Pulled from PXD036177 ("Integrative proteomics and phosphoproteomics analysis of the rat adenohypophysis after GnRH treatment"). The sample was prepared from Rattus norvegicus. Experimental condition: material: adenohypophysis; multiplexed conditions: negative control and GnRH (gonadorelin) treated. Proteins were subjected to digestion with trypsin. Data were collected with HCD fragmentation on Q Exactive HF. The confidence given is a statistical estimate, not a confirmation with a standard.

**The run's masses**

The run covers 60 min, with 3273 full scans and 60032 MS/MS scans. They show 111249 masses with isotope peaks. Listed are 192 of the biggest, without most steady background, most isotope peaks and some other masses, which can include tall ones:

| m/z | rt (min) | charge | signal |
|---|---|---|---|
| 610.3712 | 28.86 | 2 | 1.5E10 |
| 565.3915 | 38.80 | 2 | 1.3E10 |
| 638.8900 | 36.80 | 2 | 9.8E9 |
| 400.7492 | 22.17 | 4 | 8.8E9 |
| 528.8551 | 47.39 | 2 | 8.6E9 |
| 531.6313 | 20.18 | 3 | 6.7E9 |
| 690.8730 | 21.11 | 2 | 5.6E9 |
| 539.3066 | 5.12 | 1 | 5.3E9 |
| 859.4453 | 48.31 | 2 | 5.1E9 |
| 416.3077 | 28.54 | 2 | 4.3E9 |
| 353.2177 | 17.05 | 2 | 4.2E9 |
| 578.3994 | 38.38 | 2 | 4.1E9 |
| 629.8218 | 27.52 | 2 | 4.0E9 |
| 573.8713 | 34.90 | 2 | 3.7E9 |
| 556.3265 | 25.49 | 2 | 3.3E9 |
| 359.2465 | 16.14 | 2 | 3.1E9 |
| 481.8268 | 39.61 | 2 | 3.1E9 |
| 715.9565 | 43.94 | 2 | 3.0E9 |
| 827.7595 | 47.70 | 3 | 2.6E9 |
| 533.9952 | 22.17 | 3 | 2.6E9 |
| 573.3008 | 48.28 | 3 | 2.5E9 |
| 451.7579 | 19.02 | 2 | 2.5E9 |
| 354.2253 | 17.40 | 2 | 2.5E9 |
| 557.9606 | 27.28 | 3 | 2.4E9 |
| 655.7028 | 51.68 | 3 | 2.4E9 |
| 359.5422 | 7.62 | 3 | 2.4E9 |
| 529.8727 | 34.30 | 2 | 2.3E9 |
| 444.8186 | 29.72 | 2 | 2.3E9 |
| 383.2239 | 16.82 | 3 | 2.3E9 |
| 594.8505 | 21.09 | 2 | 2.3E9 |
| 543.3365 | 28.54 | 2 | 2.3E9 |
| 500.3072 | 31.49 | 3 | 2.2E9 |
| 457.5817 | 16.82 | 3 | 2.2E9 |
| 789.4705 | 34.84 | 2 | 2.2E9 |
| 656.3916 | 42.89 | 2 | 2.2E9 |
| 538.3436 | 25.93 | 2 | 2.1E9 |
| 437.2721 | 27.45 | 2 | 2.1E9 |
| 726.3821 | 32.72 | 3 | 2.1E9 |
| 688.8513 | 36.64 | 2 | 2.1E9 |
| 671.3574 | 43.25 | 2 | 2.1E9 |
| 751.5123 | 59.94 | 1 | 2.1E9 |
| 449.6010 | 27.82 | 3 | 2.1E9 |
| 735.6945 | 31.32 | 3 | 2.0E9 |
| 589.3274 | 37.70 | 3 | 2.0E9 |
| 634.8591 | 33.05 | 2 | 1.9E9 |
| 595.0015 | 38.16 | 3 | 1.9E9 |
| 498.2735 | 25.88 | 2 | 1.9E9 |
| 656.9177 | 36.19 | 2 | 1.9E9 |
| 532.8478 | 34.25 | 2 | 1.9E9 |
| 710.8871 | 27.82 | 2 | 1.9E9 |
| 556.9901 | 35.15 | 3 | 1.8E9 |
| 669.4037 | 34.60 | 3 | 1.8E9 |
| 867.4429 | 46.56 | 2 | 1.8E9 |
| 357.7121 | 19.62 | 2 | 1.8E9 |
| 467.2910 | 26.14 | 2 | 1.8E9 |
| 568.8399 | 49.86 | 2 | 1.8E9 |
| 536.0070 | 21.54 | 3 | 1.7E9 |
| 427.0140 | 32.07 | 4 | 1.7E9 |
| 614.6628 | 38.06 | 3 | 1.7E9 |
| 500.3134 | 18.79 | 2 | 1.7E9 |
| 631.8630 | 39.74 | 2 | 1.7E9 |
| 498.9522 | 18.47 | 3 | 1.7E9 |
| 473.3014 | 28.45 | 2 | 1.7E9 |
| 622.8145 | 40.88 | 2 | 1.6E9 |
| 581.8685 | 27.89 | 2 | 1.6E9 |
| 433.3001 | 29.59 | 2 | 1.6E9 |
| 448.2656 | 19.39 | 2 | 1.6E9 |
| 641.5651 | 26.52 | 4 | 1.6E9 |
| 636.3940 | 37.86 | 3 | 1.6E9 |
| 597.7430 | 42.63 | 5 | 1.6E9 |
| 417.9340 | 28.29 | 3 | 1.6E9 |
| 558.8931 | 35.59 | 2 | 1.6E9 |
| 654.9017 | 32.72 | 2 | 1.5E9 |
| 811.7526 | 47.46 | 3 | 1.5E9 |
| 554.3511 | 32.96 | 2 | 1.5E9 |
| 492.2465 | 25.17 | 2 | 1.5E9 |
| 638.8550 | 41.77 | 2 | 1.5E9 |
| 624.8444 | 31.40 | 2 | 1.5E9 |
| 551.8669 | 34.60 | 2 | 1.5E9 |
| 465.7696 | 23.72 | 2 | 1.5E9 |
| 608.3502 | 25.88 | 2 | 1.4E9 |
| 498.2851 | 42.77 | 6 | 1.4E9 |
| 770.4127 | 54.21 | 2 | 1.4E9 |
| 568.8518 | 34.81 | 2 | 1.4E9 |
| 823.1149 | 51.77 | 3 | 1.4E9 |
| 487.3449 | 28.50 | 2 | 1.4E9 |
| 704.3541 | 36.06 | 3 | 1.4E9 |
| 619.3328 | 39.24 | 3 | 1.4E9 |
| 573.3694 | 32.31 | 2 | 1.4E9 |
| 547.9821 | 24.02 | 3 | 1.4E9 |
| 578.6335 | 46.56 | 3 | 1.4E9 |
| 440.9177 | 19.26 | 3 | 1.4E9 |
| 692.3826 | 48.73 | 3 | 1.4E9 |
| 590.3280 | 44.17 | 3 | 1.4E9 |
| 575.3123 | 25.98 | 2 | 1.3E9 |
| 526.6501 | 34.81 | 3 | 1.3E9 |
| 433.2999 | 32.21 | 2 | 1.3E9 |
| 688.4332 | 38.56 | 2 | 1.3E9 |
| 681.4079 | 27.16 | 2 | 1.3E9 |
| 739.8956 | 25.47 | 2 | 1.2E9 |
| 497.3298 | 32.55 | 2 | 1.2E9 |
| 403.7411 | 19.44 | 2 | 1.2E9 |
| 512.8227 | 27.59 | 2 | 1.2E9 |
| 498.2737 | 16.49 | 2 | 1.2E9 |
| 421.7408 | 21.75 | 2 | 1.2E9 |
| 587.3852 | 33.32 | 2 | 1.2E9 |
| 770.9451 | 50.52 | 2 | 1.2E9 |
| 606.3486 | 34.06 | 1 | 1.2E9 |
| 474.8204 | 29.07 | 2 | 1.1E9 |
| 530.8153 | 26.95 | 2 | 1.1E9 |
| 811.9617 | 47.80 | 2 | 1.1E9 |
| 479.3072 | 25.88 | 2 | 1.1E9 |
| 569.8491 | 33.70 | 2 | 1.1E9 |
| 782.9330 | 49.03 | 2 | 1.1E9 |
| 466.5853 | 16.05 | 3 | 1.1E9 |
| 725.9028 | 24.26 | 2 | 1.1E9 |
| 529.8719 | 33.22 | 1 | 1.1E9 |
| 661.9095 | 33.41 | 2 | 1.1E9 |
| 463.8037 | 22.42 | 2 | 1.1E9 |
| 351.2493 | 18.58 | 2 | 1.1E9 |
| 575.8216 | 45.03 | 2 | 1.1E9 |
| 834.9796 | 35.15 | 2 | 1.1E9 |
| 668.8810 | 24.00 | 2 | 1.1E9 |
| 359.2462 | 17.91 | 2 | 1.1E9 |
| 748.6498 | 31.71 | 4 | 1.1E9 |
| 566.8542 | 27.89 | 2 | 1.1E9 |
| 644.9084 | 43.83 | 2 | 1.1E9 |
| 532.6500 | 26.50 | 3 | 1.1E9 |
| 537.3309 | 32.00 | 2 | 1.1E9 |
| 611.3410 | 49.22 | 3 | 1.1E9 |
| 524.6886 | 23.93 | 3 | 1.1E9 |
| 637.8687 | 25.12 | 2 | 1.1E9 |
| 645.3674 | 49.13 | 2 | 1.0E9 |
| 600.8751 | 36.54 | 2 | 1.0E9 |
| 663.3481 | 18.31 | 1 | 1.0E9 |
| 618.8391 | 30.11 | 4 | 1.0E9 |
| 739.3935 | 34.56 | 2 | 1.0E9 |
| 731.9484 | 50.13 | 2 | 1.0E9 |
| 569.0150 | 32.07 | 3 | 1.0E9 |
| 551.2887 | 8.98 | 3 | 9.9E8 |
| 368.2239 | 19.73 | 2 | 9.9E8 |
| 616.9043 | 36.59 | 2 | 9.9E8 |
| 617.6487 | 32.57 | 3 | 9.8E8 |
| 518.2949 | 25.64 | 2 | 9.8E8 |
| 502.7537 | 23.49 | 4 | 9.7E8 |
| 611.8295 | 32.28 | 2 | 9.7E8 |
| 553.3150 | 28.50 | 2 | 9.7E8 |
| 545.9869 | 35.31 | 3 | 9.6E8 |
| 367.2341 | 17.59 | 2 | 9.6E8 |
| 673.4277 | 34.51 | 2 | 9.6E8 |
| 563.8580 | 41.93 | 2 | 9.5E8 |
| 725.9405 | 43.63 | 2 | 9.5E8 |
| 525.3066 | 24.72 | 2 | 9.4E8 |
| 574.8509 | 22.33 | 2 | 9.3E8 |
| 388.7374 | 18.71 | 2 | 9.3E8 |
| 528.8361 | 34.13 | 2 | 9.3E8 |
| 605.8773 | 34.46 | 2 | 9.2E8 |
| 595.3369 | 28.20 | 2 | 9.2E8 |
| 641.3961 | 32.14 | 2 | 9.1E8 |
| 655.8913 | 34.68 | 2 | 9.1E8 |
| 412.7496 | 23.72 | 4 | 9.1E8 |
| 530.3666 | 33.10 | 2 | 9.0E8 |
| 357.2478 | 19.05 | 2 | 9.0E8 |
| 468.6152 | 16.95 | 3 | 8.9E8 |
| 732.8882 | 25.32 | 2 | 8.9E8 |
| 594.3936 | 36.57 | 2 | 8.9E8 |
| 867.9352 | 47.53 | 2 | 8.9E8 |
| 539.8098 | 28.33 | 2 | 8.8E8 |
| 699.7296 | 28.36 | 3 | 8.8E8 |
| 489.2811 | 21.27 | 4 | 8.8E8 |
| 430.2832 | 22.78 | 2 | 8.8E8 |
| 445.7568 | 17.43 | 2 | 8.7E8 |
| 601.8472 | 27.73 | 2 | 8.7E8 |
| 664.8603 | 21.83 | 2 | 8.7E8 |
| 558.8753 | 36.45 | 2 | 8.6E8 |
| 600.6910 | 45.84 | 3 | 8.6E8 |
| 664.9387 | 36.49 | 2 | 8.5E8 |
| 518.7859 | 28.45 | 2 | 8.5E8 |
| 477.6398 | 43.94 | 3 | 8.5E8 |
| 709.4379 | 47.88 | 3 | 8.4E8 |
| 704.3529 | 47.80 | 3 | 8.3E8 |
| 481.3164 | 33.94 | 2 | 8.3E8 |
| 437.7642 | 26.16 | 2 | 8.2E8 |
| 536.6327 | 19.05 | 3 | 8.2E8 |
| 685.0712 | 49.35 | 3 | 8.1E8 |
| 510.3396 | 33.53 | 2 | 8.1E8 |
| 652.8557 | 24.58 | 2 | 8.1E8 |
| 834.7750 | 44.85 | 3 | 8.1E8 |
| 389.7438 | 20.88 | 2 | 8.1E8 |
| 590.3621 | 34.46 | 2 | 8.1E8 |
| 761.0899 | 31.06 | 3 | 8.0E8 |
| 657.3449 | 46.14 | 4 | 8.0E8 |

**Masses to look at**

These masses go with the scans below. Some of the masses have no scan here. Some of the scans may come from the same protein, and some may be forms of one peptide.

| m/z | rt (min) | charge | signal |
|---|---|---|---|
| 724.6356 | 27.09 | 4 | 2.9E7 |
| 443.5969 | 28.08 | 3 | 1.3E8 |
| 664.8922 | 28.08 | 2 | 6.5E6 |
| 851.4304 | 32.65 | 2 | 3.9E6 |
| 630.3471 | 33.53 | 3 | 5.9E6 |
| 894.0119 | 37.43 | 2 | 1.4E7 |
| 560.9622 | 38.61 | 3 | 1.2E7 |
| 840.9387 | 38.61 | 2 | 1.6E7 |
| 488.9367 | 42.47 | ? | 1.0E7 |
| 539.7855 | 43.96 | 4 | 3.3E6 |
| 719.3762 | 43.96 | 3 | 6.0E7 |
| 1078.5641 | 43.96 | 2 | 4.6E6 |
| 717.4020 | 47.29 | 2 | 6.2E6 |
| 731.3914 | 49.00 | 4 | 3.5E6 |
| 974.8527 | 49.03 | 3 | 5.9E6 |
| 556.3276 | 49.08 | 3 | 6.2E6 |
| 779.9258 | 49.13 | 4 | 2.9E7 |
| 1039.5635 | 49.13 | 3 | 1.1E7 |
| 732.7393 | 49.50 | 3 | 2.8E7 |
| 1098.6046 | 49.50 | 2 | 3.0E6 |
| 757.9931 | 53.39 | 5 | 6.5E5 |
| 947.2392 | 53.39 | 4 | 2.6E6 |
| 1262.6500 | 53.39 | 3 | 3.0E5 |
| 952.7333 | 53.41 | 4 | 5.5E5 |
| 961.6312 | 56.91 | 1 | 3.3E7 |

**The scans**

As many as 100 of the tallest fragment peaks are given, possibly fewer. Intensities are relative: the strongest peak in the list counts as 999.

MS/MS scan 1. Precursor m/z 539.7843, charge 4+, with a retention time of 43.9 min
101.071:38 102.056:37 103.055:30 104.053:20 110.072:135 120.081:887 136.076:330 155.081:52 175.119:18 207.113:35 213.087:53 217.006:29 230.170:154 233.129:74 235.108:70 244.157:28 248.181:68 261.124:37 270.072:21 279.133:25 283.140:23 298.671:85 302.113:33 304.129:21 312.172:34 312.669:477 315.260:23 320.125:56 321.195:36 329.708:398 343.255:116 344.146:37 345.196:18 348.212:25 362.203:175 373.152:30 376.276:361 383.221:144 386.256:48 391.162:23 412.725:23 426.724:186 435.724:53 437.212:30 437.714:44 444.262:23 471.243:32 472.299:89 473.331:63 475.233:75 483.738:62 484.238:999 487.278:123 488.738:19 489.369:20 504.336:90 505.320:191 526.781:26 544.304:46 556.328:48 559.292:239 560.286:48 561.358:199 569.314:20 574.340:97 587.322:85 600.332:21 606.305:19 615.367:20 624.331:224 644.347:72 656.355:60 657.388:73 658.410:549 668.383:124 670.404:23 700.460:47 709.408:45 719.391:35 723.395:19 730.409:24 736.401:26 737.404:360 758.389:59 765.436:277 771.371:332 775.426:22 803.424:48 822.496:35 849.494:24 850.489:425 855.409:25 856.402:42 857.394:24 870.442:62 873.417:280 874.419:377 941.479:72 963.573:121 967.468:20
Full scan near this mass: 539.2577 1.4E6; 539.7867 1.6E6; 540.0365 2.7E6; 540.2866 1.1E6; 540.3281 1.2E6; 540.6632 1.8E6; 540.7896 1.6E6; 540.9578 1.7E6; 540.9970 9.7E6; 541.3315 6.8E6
Leading candidate: (+229.16)-DVDPDVAYSSIPYEK(+229.16) [confident, 99%]
Peak labels: 376.276 (y1), 505.320 (y2), 668.383 (y3), 765.436 (y4), 383.221 (y4²⁺), 345.196 (b1), 444.262 (b2), 559.292 (b3), 771.371 (b5), 870.442 (b6), 941.479 (b7), 244.157 (y2-H2O²⁺), 102.056 (Imm-E), 136.076 (Imm-Y), 230.170 (cleaved tag)

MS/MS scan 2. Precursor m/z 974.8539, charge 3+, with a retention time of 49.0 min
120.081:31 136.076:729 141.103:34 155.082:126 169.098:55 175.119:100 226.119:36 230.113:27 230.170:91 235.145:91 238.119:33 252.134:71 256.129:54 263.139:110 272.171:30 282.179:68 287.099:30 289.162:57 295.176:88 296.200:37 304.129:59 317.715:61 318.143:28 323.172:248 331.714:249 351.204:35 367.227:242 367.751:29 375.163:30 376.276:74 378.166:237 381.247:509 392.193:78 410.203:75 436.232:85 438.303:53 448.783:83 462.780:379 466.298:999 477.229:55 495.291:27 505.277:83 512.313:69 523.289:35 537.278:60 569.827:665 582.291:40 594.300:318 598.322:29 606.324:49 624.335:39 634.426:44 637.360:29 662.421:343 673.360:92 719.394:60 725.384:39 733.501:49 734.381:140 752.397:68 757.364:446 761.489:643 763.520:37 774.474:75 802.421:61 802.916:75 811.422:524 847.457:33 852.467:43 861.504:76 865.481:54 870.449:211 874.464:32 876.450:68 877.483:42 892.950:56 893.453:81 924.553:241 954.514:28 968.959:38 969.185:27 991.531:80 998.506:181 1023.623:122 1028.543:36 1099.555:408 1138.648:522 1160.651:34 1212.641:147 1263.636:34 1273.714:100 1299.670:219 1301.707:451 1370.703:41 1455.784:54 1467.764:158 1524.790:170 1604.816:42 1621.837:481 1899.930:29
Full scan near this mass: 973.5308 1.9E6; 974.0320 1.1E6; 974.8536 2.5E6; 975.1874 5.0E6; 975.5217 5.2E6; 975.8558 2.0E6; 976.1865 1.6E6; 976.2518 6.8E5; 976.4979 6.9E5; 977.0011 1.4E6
Leading candidate: (+229.16)-HVPVVYVDYPGPASLTQIYGTFNR [confident, 99%]
Peak labels: 175.119 (y1), 289.162 (y2), 436.232 (y3), 537.278 (y4), 594.300 (y5), 757.364 (y6), 870.449 (y7), 998.506 (y8), 1099.555 (y9), 1212.641 (y10), 1299.670 (y11), 1370.703 (y12), 1467.764 (y13), 734.381 (y13²⁺), 1524.790 (y14), 1621.837 (y15), 811.422 (y15²⁺), 892.950 (y16²⁺), 1899.930 (y17), 367.227 (b1), 466.298 (b2), 282.179 (b3²⁺), 662.421 (b4), 331.714 (b4²⁺), 761.489 (b5), 381.247 (b5²⁺), 924.553 (b6), 462.780 (b6²⁺), 1023.623 (b7), 512.313 (b7²⁺), 1138.648 (b8), 569.827 (b8²⁺), 1301.707 (b9), 1455.784 (b11), 725.384 (y13-H2O²⁺), 1604.816 (y15-NH3), 802.421 (y15-H2O²⁺), 802.916 (y15-NH3²⁺), 719.394 (b11-H2O²⁺), 438.303 (a2), 634.426 (a4), 1273.714 (a9), 141.103 (PA-CO internal), 155.082 (PG internal), 169.098 (PA internal), 226.119 (GPA internal), 230.113 (TQ internal), 235.145 (VY-CO internal), 238.119 (PAS-H2O internal), 252.134 (PGP internal), 256.129 (PAS internal), 263.139 (VY internal), 296.200 (VPV internal), 318.143 (YPG internal), 323.172 (PGPA internal), 378.166 (YVD internal), 410.203 (PGPAS internal), 523.289 (PGPASL internal), 598.322 (PASLTQ internal), 673.360 (PVVYVD internal), 120.081 (Imm-F), 136.076 (Imm-Y), 230.170 (cleaved tag), 893.453 (y16²⁺ iso1)

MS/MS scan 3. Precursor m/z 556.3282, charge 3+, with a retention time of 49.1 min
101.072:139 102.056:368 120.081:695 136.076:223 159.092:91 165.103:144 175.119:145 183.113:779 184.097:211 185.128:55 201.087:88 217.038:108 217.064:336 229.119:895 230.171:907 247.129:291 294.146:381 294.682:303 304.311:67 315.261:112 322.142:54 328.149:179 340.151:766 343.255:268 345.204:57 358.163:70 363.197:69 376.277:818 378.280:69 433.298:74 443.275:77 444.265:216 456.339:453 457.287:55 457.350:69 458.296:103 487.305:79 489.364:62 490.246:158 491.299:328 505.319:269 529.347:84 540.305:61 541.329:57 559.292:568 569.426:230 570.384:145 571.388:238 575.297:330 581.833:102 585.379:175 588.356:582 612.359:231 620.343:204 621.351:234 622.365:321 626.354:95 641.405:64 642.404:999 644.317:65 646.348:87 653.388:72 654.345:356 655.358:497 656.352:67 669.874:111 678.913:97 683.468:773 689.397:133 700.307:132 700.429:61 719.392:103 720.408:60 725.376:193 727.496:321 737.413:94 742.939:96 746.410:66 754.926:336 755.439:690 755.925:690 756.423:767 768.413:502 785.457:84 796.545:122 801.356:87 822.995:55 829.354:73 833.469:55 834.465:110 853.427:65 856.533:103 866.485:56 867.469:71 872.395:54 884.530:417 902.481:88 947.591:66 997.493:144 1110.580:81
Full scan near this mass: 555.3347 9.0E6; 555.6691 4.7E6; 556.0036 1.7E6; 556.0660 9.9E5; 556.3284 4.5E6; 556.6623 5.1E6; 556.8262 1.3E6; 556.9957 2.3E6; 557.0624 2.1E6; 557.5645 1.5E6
Leading candidate: (+229.16)-VDDLLIIEEK(+229.16) and a sodium ion in place of a proton (+21.982 Da), position not fixed by the fragments [tentative, 40%]
Peak labels: 376.277 (y1), 505.319 (y2), 656.352 (y3), 612.359 (y8²⁺), 669.874 (y9²⁺), 444.265 (b2), 559.292 (b3), 785.457 (b5), 487.305 (y2-H2O), 102.056 (Imm-E), 230.171 (cleaved tag)

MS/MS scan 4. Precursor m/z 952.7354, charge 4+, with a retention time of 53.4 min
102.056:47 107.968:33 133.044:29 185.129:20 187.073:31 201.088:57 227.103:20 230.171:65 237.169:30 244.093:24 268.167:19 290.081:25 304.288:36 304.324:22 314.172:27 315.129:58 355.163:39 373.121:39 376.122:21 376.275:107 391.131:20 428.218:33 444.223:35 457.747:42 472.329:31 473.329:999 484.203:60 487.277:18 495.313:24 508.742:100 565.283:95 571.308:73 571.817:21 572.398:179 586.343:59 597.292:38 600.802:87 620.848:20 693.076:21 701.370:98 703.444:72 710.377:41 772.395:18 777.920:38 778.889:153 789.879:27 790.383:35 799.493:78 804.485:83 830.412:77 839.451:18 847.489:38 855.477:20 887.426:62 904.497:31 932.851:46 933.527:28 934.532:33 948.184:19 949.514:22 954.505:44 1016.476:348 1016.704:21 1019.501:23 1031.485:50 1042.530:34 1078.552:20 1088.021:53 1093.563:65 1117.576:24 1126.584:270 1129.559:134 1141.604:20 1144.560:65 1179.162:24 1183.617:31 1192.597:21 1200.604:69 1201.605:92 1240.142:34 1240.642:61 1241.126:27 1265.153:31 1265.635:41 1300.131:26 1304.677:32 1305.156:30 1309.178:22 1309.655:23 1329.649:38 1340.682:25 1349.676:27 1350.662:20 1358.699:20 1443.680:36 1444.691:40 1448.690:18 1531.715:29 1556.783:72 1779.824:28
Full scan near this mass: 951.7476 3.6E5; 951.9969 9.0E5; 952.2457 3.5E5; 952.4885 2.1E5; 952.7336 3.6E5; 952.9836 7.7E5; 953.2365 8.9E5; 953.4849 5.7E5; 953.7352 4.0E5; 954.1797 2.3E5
Leading candidate: (+229.16)-GEAVDEGEIAENLPEQEILIQSVC(+57.02)ETMVPK(+229.16) with a sodium ion in place of a proton (+21.982 Da); the site is not settled [fairly confident, 90%]
Peak labels: 376.275 (y1), 473.329 (y2), 237.169 (y2²⁺), 572.398 (y3), 703.444 (y4), 804.485 (y5), 933.527 (y6), 1093.563 (y7), 949.514 (y14²⁺), 1126.584 (y17²⁺), 1240.142 (y19²⁺), 1304.677 (y20²⁺), 487.277 (b3), 586.343 (b4), 701.370 (b5), 830.412 (b6), 887.426 (b7), 1016.476 (b8), 1129.559 (b9), 1200.604 (b10), 1329.649 (b11), 1443.680 (b12), 1556.783 (b13), 1117.576 (y17-H2O²⁺), 185.129 (IA internal), 187.073 (EG internal), 201.088 (EA internal), 227.103 (PE internal), 244.093 (EN internal), 290.081 (C(+57.02)E internal), 314.172 (EIA internal), 315.129 (AEN internal), 355.163 (PEQ internal), 373.121 (C(+57.02)ET-H2O internal), 391.131 (C(+57.02)ET internal), 428.218 (IAEN internal), 102.056 (Imm-E), 133.044 (Imm-C(cam)), 230.171 (cleaved tag), 934.532 (y6 iso1), 1201.605 (b10 iso1), 1240.642 (y19²⁺ iso1), 1444.691 (b12 iso1)

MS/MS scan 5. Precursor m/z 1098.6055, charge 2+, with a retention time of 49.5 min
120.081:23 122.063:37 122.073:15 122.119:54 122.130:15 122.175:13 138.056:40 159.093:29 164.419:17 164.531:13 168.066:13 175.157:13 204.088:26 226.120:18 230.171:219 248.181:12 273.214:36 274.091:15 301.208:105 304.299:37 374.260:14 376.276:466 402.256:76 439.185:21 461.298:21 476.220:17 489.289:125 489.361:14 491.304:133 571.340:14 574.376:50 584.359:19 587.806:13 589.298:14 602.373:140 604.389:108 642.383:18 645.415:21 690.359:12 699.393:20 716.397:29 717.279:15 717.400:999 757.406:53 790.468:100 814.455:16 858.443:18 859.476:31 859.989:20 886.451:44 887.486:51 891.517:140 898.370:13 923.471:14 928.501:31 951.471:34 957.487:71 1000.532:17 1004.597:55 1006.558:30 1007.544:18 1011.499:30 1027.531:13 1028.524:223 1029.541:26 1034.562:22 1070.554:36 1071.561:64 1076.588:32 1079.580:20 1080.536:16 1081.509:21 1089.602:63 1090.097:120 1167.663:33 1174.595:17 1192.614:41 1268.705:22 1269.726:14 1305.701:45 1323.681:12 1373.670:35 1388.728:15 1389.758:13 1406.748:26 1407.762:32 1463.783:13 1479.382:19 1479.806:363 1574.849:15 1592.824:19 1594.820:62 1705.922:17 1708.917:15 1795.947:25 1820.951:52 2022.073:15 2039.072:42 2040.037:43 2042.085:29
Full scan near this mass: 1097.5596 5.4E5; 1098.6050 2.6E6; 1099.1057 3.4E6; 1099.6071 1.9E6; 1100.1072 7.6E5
Leading candidate: (+229.16)-ATSIDPNTYITWIDK(+229.16) [confident, 99%]
Peak labels: 376.276 (y1), 491.304 (y2), 604.389 (y3), 790.468 (y4), 891.517 (y5), 1004.597 (y6), 1167.663 (y7), 1268.705 (y8), 1479.806 (y10), 1594.820 (y11), 301.208 (b1), 402.256 (b2), 489.289 (b3), 602.373 (b4), 717.400 (b5), 814.455 (b6), 928.501 (b7), 1029.541 (b8), 1192.614 (b9), 1305.701 (b10), 1406.748 (b11), 1592.824 (b12), 1705.922 (b13), 1820.951 (b14), 584.359 (b4-H2O), 699.393 (b5-H2O), 1174.595 (b9-H2O), 1388.728 (b11-H2O), 273.214 (a1), 374.260 (a2), 461.298 (a3), 574.376 (a4), 1089.602 (p-H2O²⁺), 1090.097 (p-NH3²⁺), 589.298 (PNTYI internal), 159.093 (Imm-W), 230.171 (cleaved tag), 1407.762 (b11 iso1)

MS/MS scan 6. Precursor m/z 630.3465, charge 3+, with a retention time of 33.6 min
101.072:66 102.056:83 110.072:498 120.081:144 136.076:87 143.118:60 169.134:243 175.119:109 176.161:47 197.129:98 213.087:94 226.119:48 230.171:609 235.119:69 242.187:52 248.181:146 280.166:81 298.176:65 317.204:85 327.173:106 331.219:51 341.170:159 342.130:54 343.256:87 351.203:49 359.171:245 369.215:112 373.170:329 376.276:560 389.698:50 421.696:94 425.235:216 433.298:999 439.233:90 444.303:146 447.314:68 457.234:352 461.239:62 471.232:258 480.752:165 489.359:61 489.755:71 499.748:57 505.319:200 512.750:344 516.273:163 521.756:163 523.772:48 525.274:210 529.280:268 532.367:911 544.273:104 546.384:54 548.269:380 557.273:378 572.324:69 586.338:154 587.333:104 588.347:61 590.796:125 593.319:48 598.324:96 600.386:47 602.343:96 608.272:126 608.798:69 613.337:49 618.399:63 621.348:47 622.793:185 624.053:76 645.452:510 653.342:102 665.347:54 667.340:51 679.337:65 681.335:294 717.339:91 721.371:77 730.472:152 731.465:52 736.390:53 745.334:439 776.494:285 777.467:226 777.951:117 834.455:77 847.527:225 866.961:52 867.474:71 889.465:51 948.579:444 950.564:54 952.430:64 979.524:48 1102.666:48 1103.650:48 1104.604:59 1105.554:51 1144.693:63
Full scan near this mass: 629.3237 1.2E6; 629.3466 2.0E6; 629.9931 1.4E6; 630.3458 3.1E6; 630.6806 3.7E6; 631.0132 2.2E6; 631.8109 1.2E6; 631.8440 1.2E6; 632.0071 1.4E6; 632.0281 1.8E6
Leading candidate: (+229.16)-AC(+57.02)M(+15.99)HPVTAMLVGK(+229.16) [confident, 99%]
Peak labels: 376.276 (y1), 433.298 (y2), 532.367 (y3), 645.452 (y4), 776.494 (y5), 847.527 (y6), 948.579 (y7), 1144.693 (y9), 461.239 (b2), 608.272 (b3), 745.334 (b4), 373.170 (b4²⁺), 421.696 (b5²⁺), 471.232 (b6²⁺), 521.756 (b7²⁺), 557.273 (b8²⁺), 622.793 (b9²⁺), 679.337 (b10²⁺), 544.273 (b3-CH4SO), 681.335 (b4-CH4SO), 512.750 (b7-H2O²⁺), 548.269 (b8-H2O²⁺), 717.339 (a4), 169.134 (PV-CO internal), 197.129 (PV internal), 235.119 (HP internal), 280.166 (PVT-H2O internal), 298.176 (PVT internal), 369.215 (PVTA internal), 613.337 (PVTAML internal), 110.072 (Imm-H), 230.171 (cleaved tag)

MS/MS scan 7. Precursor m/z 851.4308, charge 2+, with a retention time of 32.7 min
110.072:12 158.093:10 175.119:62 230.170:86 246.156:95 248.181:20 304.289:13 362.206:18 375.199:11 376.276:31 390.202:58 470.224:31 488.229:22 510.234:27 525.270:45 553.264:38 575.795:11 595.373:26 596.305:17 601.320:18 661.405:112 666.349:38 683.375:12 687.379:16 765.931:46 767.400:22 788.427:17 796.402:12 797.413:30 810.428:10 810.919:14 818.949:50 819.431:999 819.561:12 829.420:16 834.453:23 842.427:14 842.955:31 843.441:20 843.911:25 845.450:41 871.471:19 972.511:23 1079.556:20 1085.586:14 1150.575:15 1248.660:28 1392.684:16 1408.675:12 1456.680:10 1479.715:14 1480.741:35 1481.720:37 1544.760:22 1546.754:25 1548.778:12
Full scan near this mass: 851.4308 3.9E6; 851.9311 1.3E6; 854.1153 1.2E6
Leading candidate: (+229.16)-C(+57.02)YLTM(+15.99)TQALEAR [confident, 99%]
Peak labels: 175.119 (y1), 246.156 (y2), 375.199 (y3), 687.379 (y6), 788.427 (y7), 390.202 (b1), 553.264 (b2), 666.349 (b3), 767.400 (b4), 158.093 (y1-NH3), 972.511 (y9-CH4SO), 1248.660 (y11-CH4SO), 1150.575 (b8-CH4SO), 362.206 (a1), 525.270 (a2), 819.431 (p-CH4SO²⁺), 842.427 (p-H2O²⁺), 230.170 (cleaved tag)

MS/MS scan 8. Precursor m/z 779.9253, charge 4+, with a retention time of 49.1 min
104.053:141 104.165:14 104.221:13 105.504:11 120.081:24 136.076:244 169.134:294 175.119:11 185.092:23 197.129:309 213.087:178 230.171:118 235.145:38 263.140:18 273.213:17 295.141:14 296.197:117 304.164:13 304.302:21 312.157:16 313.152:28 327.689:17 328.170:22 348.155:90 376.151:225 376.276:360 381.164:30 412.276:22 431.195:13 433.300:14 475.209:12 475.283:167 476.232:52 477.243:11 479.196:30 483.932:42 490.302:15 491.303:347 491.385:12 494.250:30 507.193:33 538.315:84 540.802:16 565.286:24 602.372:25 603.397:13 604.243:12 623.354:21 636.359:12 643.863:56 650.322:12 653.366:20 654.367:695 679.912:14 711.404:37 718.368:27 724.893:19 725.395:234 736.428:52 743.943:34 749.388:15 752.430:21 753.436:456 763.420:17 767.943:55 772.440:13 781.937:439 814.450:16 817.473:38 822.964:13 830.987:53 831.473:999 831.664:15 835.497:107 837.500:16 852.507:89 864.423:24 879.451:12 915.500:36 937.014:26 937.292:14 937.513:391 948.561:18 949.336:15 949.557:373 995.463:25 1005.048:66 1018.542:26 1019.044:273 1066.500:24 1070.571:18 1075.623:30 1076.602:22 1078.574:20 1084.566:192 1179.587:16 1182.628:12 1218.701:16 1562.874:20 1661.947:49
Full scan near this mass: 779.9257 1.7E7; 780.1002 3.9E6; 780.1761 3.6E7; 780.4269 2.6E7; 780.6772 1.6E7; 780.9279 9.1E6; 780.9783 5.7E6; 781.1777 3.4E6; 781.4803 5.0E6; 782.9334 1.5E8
Leading candidate: (+229.16)-MDLEK(+229.16)PNYIVPDYMPVVYDK(+229.16) [confident, 99%]
Peak labels: 376.276 (y1), 491.303 (y2), 654.367 (y3), 327.689 (y3²⁺), 753.436 (y4), 852.507 (y5), 949.557 (y6), 475.283 (y6²⁺), 540.802 (y7²⁺), 718.368 (b4), 1075.623 (b5), 538.315 (b5²⁺), 643.863 (b7²⁺), 725.395 (b8²⁺), 1562.874 (b9), 781.937 (b9²⁺), 1661.947 (b10), 831.473 (b10²⁺), 937.513 (b12²⁺), 1019.044 (b13²⁺), 1084.566 (b14²⁺), 1182.628 (b16²⁺), 636.359 (y3-H2O), 822.964 (b10-NH3²⁺), 169.134 (VP-CO internal), 185.092 (PD-CO internal), 197.129 (VP internal), 213.087 (PD internal), 235.145 (VY-CO internal), 263.140 (VY internal), 296.197 (PVV internal), 312.157 (VPD internal), 328.170 (MPV internal), 376.151 (PDY internal), 507.193 (PDYM internal), 604.243 (PDYMP internal), 104.053 (Imm-M), 136.076 (Imm-Y), 230.171 (cleaved tag)

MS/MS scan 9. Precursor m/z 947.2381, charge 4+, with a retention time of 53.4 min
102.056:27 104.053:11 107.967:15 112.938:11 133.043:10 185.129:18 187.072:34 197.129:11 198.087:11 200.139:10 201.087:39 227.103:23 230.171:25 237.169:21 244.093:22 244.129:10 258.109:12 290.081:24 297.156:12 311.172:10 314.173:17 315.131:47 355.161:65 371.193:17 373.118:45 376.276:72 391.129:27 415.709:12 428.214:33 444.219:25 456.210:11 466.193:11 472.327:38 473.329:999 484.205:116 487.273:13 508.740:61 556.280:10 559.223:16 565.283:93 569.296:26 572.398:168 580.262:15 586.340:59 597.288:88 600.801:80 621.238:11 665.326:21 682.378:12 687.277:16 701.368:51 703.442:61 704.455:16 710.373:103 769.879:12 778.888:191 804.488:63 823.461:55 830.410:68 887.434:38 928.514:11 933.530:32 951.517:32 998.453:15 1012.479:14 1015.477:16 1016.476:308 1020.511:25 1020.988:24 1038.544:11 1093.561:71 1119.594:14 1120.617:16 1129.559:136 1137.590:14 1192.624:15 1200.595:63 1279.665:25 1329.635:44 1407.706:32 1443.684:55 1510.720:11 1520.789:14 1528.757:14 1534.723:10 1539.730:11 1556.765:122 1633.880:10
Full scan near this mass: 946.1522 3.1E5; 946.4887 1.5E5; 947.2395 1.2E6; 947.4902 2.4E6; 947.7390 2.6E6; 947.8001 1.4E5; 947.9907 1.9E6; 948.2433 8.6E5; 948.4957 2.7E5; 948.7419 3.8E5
Relative to scan 4, this peptide measures about 21.99 Da lighter. The peaks in common include that scan's y1, y2, y2²⁺, y3, y4, y5, y6 and y7.
Leading candidate: (+229.16)-GEAVDEGEIAENLPEQEILIQSVC(+57.02)ETMVPK(+229.16) [confident, 99%]
Peak labels: 376.276 (y1), 473.329 (y2), 237.169 (y2²⁺), 572.398 (y3), 703.442 (y4), 804.488 (y5), 933.530 (y6), 1093.561 (y7), 1192.624 (y8), 1279.665 (y9), 1633.880 (y12), 487.273 (b3), 586.340 (b4), 701.368 (b5), 830.410 (b6), 887.434 (b7), 1016.476 (b8), 1129.559 (b9), 1200.595 (b10), 1329.635 (b11), 1443.684 (b12), 1556.765 (b13), 1539.730 (b13-NH3), 185.129 (IA internal), 187.072 (EG internal), 197.129 (VP internal), 201.087 (EA internal), 227.103 (PE internal), 244.093 (EN internal), 258.109 (EQ internal), 290.081 (C(+57.02)E internal), 314.173 (EIA internal), 315.131 (AEN internal), 355.161 (PEQ internal), 371.193 (QEI internal), 373.118 (C(+57.02)ET-H2O internal), 391.129 (C(+57.02)ET internal), 428.214 (IAEN internal), 484.205 (PEQE internal), 597.288 (PEQEI internal), 710.373 (PEQEIL internal), 102.056 (Imm-E), 104.053 (Imm-M), 133.043 (Imm-C(cam)), 230.171 (cleaved tag)

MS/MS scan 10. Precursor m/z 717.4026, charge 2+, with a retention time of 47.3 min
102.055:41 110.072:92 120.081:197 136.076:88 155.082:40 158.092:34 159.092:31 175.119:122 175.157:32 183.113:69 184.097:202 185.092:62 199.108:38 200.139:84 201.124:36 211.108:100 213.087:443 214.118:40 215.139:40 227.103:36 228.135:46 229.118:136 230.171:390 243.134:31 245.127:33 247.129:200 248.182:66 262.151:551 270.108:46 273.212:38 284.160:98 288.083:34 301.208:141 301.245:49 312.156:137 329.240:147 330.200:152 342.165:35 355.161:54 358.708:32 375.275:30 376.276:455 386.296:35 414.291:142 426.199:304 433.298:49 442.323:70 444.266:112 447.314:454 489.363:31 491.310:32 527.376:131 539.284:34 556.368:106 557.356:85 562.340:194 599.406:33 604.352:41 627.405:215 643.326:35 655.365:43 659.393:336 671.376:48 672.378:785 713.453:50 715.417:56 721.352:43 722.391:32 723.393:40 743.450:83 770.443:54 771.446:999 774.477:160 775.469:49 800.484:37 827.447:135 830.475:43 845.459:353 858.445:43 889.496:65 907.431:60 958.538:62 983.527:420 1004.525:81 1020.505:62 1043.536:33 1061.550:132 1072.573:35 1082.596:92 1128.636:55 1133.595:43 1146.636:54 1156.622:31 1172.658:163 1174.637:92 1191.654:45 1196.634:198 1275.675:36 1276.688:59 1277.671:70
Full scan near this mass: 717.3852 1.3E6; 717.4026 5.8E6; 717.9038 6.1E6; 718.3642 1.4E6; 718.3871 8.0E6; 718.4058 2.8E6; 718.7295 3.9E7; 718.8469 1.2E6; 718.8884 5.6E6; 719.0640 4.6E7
Leading candidate: (+229.16)-AILWSLSGDSR [fairly confident, 85%]
Peak labels: 175.119 (y1), 262.151 (y2), 721.352 (y7), 907.431 (y8), 1020.505 (y9), 1133.595 (y10), 301.208 (b1), 414.291 (b2), 527.376 (b3), 713.453 (b4), 800.484 (b5), 1172.658 (b9), 158.092 (y1-NH3), 245.127 (y2-NH3), 273.212 (a1), 386.296 (a2), 159.092 (Imm-W), 230.171 (cleaved tag)

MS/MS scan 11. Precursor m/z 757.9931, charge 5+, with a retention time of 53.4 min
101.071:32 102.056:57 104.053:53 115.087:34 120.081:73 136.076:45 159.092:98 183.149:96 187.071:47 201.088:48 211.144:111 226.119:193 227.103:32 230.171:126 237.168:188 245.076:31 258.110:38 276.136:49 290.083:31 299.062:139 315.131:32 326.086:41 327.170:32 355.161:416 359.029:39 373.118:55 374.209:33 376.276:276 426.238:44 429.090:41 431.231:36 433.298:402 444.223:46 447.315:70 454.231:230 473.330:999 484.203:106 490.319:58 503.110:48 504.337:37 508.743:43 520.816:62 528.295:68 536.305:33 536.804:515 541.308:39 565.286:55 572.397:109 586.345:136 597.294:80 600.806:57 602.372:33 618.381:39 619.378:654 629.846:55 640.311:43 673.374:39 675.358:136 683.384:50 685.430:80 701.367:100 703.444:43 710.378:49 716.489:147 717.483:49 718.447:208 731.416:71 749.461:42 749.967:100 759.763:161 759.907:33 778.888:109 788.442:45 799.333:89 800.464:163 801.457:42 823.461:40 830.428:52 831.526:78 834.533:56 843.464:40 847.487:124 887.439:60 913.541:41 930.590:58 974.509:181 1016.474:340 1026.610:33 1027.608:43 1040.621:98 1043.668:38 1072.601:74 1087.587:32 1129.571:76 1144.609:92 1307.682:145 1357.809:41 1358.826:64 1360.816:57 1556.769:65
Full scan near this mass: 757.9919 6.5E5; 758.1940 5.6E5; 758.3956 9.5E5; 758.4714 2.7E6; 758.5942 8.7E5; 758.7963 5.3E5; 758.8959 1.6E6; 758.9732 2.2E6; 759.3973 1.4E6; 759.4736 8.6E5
The same neutral mass as scan 9, at another charge and at about the same time. The peaks in common include that scan's b8, b9, b13, y1, y2, y2²⁺, y3 and y4.
Leading candidate: (+229.16)-GEAVDEGEIAENLPEQEILIQSVC(+57.02)ETMVPK(+229.16) [fairly confident, 90%]
Peak labels: 376.276 (y1), 473.330 (y2), 237.168 (y2²⁺), 572.397 (y3), 703.444 (y4), 586.345 (b4), 701.367 (b5), 887.439 (b7), 1016.474 (b8), 1129.571 (b9), 1556.769 (b13), 685.430 (y4-H2O), 673.374 (a5), 315.131 (AEN internal), 355.161 (PEQ internal), 454.231 (ENLP internal), 484.203 (PEQE internal), 597.294 (PEQEI internal), 710.378 (PEQEIL internal), 101.071 (Imm-Q), 102.056 (Imm-E), 104.053 (Imm-M), 230.171 (cleaved tag)

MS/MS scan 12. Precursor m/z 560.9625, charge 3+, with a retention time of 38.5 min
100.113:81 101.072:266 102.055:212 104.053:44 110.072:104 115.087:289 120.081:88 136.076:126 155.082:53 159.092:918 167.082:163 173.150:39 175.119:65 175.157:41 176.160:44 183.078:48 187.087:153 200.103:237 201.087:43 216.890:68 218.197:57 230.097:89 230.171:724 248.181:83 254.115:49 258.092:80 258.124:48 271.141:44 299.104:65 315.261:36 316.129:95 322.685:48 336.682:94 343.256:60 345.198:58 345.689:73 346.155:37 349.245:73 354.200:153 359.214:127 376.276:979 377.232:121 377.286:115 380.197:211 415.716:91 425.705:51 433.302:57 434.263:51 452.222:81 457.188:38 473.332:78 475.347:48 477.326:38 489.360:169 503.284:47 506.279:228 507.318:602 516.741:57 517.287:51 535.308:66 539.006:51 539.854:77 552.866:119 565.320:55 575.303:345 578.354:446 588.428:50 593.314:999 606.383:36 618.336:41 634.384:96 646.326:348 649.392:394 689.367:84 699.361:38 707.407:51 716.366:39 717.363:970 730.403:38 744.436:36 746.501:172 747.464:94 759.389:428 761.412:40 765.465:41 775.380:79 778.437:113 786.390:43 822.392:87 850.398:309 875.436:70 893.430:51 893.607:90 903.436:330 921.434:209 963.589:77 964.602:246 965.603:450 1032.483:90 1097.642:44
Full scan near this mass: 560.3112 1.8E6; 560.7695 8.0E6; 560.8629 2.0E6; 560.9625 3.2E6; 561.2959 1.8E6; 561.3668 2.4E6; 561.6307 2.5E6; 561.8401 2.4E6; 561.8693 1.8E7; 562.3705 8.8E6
Leading candidate: (+229.16)-EGTEAWEAAMK(+229.16) [confident, 99%]
Peak labels: 376.276 (y1), 507.318 (y2), 578.354 (y3), 649.392 (y4), 778.437 (y5), 359.214 (b1), 517.287 (b3), 646.326 (b4), 717.363 (b5), 903.436 (b6), 1032.483 (b7), 761.412 (y5-NH3), 689.367 (a5), 102.055 (Imm-E), 104.053 (Imm-M), 159.092 (Imm-W), 230.171 (cleaved tag)

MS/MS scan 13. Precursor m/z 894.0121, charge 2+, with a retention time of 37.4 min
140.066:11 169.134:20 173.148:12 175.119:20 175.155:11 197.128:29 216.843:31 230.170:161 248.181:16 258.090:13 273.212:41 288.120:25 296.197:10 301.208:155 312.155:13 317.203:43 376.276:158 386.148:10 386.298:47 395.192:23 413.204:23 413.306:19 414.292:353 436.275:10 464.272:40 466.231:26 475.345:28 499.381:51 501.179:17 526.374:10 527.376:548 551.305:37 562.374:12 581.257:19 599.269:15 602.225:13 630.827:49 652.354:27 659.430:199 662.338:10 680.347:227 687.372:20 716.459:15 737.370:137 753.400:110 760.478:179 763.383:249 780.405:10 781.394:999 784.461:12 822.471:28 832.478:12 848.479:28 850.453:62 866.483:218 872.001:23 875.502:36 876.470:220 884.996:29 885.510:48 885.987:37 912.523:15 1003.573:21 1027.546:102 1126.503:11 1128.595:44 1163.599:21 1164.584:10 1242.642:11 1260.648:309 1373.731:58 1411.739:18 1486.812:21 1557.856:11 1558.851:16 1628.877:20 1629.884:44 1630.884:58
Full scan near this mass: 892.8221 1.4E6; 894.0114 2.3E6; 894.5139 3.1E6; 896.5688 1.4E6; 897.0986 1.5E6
Leading candidate: (+229.16)-AILPC(+57.02)QDTPSVK(+229.16) [confident, 99%]
Peak labels: 376.276 (y1), 475.345 (y2), 562.374 (y3), 659.430 (y4), 760.478 (y5), 875.502 (y6), 1163.599 (y8), 1260.648 (y9), 630.827 (y9²⁺), 1373.731 (y10), 687.372 (y10²⁺), 1486.812 (y11), 301.208 (b1), 414.292 (b2), 527.376 (b3), 784.461 (b5), 912.523 (b6), 1027.546 (b7), 1128.595 (b8), 1411.739 (b11), 1242.642 (y9-H2O), 273.212 (a1), 386.298 (a2), 499.381 (a3), 258.090 (PC(+57.02) internal), 386.148 (PC(+57.02)Q internal), 501.179 (PC(+57.02)QD internal), 602.225 (PC(+57.02)QDT internal), 230.170 (cleaved tag)

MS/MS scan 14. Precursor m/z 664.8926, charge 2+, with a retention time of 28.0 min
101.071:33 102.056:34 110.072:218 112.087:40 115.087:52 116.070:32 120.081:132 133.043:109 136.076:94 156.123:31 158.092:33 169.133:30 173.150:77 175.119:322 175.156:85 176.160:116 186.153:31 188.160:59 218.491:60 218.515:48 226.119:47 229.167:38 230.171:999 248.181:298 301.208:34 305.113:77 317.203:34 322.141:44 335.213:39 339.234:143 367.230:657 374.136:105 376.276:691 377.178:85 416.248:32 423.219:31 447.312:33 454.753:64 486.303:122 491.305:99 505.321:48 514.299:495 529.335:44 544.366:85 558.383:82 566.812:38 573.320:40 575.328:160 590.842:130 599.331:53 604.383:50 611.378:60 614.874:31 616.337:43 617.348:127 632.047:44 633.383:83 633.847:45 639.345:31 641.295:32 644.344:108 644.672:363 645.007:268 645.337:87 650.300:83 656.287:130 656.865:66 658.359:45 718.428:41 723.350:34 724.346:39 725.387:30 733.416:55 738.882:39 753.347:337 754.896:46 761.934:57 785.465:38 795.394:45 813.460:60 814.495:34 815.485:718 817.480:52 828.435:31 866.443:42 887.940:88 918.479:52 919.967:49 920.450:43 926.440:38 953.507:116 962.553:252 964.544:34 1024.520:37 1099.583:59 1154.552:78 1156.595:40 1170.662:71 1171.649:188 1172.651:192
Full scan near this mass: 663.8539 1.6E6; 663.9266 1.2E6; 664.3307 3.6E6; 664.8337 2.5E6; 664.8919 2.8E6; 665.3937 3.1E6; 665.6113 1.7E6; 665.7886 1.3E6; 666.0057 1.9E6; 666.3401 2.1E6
Leading candidate: (+229.16)-HFPNIDK(+229.16) [confident, 99%]
Peak labels: 376.276 (y1), 491.305 (y2), 604.383 (y3), 718.428 (y4), 815.485 (y5), 962.553 (y6), 367.230 (b1), 514.299 (b2), 725.387 (b4), 953.507 (b6), 339.234 (a1), 486.303 (a2), 110.072 (Imm-H), 120.081 (Imm-F), 230.171 (cleaved tag)

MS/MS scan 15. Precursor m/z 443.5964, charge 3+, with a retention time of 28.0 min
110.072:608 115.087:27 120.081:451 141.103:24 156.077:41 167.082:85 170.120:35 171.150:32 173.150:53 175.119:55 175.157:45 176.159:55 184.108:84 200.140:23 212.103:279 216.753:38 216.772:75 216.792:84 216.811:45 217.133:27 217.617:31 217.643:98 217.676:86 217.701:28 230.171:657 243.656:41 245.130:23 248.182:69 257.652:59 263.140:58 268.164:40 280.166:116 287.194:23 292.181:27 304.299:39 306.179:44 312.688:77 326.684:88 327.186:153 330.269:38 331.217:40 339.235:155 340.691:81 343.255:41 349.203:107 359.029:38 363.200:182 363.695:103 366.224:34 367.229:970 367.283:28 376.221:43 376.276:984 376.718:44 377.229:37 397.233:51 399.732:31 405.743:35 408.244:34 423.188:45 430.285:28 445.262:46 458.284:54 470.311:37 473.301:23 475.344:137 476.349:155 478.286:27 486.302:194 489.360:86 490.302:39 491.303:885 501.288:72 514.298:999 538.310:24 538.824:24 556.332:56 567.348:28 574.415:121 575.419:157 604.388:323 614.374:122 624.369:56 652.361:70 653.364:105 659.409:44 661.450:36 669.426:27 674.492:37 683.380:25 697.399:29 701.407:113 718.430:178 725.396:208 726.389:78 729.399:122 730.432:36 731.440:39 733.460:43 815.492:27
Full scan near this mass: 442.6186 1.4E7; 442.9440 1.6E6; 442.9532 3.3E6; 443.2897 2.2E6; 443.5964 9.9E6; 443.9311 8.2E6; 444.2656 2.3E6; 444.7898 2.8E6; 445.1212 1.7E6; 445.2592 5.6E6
The same neutral mass as scan 14, at another charge and at about the same time. The peaks in common include that scan's b1, b2, b4, y1, y2, y3 and y4.
Leading candidate: (+229.16)-HFPNIDK(+229.16) [confident, 99%]
Peak labels: 376.276 (y1), 491.303 (y2), 604.388 (y3), 718.430 (y4), 408.244 (y5²⁺), 367.229 (b1), 514.298 (b2), 257.652 (b2²⁺), 306.179 (b3²⁺), 725.396 (b4), 363.200 (b4²⁺), 701.407 (y4-NH3), 399.732 (y5-NH3²⁺), 339.235 (a1), 486.302 (a2), 697.399 (a4), 184.108 (PN-CO internal), 212.103 (PN internal), 217.133 (FP-CO internal), 245.130 (FP internal), 110.072 (Imm-H), 120.081 (Imm-F), 230.171 (cleaved tag)

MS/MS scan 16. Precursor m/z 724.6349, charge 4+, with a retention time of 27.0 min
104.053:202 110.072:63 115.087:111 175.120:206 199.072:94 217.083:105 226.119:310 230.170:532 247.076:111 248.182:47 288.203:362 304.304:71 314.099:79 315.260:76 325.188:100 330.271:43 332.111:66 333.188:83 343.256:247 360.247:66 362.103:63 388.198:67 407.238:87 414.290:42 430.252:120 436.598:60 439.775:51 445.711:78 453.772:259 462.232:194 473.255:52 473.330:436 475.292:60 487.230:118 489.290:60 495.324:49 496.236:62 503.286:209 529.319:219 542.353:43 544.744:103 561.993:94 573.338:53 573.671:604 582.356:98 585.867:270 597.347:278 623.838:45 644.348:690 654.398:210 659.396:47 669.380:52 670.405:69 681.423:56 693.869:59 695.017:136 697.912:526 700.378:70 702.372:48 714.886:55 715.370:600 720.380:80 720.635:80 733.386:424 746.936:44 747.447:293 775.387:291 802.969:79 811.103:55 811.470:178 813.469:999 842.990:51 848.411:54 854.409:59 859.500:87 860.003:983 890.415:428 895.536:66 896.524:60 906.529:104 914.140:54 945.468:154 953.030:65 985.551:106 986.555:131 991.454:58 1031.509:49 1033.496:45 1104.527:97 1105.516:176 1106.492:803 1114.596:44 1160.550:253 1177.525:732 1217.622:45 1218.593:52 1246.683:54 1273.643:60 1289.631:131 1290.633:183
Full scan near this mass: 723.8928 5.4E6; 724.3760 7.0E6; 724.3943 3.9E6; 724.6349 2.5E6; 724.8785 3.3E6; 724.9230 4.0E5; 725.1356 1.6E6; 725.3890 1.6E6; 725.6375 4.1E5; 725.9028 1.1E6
Leading candidate: (+229.16)-AEVDMDTDAPQVSHK(+229.16)PGGEPK(+229.16) [confident, 99%]
Peak labels: 473.330 (y2), 659.396 (y4), 813.469 (y6), 407.238 (y6²⁺), 585.867 (y7²⁺), 654.398 (y8²⁺), 436.598 (y8³⁺), 697.912 (y9²⁺), 747.447 (y10²⁺), 811.470 (y11²⁺), 860.003 (y12²⁺), 573.671 (y12³⁺), 597.347 (y13³⁺), 953.030 (y14²⁺), 669.380 (y15³⁺), 430.252 (b2), 529.319 (b3), 644.348 (b4), 775.387 (b5), 890.415 (b6), 991.454 (b7), 1106.492 (b8), 1177.525 (b9), 695.017 (b15³⁺), 802.969 (y11-NH3²⁺), 720.380 (p-NH3⁴⁺), 199.072 (DT-H2O internal), 217.083 (DT internal), 226.119 (PQ internal), 247.076 (DM internal), 314.099 (DTD-H2O internal), 325.188 (PQV internal), 332.111 (DTD internal), 362.103 (DMD internal), 495.324 (HK(+229.16) internal), 582.356 (SHK(+229.16) internal), 681.423 (VSHK(+229.16) internal), 104.053 (Imm-M), 110.072 (Imm-H), 230.170 (cleaved tag), 720.635 (p-NH3⁴⁺ iso1)
Likely also present: (+229.16)-LAQQISDEASR, 2+, precursor 723.89. Ions: 175.120 (y1), 333.188 (y3), 414.290 (b2), 462.232 (y4), 542.353 (b3), 670.405 (b4), 985.551 (b7), 1033.496 (y9), 1104.527 (y10), 1114.596 (b8)

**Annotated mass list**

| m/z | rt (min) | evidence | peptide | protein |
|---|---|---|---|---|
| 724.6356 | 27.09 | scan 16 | (+229.16)-AEVDMDTDAPQVSHK(+229.16)PGGEPK(+229.16) | Dync1h1 |
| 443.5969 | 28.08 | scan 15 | (+229.16)-HFPNIDK(+229.16) | Dync1h1 |
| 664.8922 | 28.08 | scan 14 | (+229.16)-HFPNIDK(+229.16) | Dync1h1 |
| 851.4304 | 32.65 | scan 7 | (+229.16)-C(+57.02)YLTM(+15.99)TQALEAR | Dync1h1 |
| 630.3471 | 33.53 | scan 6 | (+229.16)-AC(+57.02)M(+15.99)HPVTAMLVGK(+229.16) | Lta4h |
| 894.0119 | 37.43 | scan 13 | (+229.16)-AILPC(+57.02)QDTPSVK(+229.16) | Lta4h |
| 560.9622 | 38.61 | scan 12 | (+229.16)-EGTEAWEAAMK(+229.16) | Dync1h1 |
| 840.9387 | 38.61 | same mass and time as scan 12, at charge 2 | (+229.16)-EGTEAWEAAMK(+229.16) | Dync1h1 |
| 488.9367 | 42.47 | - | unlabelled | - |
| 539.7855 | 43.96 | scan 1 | (+229.16)-DVDPDVAYSSIPYEK(+229.16) | Lta4h |
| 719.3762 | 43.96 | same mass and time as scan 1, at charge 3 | (+229.16)-DVDPDVAYSSIPYEK(+229.16) | Lta4h |
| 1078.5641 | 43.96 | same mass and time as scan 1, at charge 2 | (+229.16)-DVDPDVAYSSIPYEK(+229.16) | Lta4h |
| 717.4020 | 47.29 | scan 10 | (+229.16)-AILWSLSGDSR | Dync1h1 |
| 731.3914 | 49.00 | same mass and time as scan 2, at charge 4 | (+229.16)-HVPVVYVDYPGPASLTQIYGTFNR | Dync1h1 |
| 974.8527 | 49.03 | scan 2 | (+229.16)-HVPVVYVDYPGPASLTQIYGTFNR | Dync1h1 |
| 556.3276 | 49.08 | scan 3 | (+229.16)-VDDLLIIEEK(+229.16) + a sodium ion in place of a proton (+21.982 Da) (site open) (only a guess) | Dync1h1, if the peptide is right |
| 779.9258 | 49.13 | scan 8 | (+229.16)-MDLEK(+229.16)PNYIVPDYMPVVYDK(+229.16) | Dync1h1 |
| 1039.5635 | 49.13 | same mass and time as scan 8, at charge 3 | (+229.16)-MDLEK(+229.16)PNYIVPDYMPVVYDK(+229.16) | Dync1h1 |
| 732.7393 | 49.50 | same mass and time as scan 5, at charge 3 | (+229.16)-ATSIDPNTYITWIDK(+229.16) | Dync1h1 |
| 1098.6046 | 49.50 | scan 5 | (+229.16)-ATSIDPNTYITWIDK(+229.16) | Dync1h1 |
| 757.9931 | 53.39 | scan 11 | (+229.16)-GEAVDEGEIAENLPEQEILIQSVC(+57.02)ETMVPK(+229.16) | a variant or close relative of Dync1h1 |
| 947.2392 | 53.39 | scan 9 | (+229.16)-GEAVDEGEIAENLPEQEILIQSVC(+57.02)ETMVPK(+229.16) | a variant or close relative of Dync1h1 |
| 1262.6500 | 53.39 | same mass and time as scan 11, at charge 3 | (+229.16)-GEAVDEGEIAENLPEQEILIQSVC(+57.02)ETMVPK(+229.16) | a variant or close relative of Dync1h1 |
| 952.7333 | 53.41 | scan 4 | (+229.16)-GEAVDEGEIAENLPEQEILIQSVC(+57.02)ETMVPK(+229.16) plus a sodium ion in place of a proton (+21.982 Da), site not determined | a variant or close relative of Dync1h1 |
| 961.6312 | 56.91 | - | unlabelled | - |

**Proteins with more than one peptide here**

- Scans 1, 6 and 13: 3 peptides of Leukotriene A-4 hydrolase (Lta4h, P30349). These scans cover residues 143-154, 372-386 and 594-606 of its 611 residues.
- Scans 2, 4, 5, 7, 8, 9, 10, 11, 12, 14, 15 and 16: 9 peptides of Cytoplasmic dynein 1 heavy chain 1 (Dync1h1, P38650) or of its close relatives. Scan 3 may belong here too.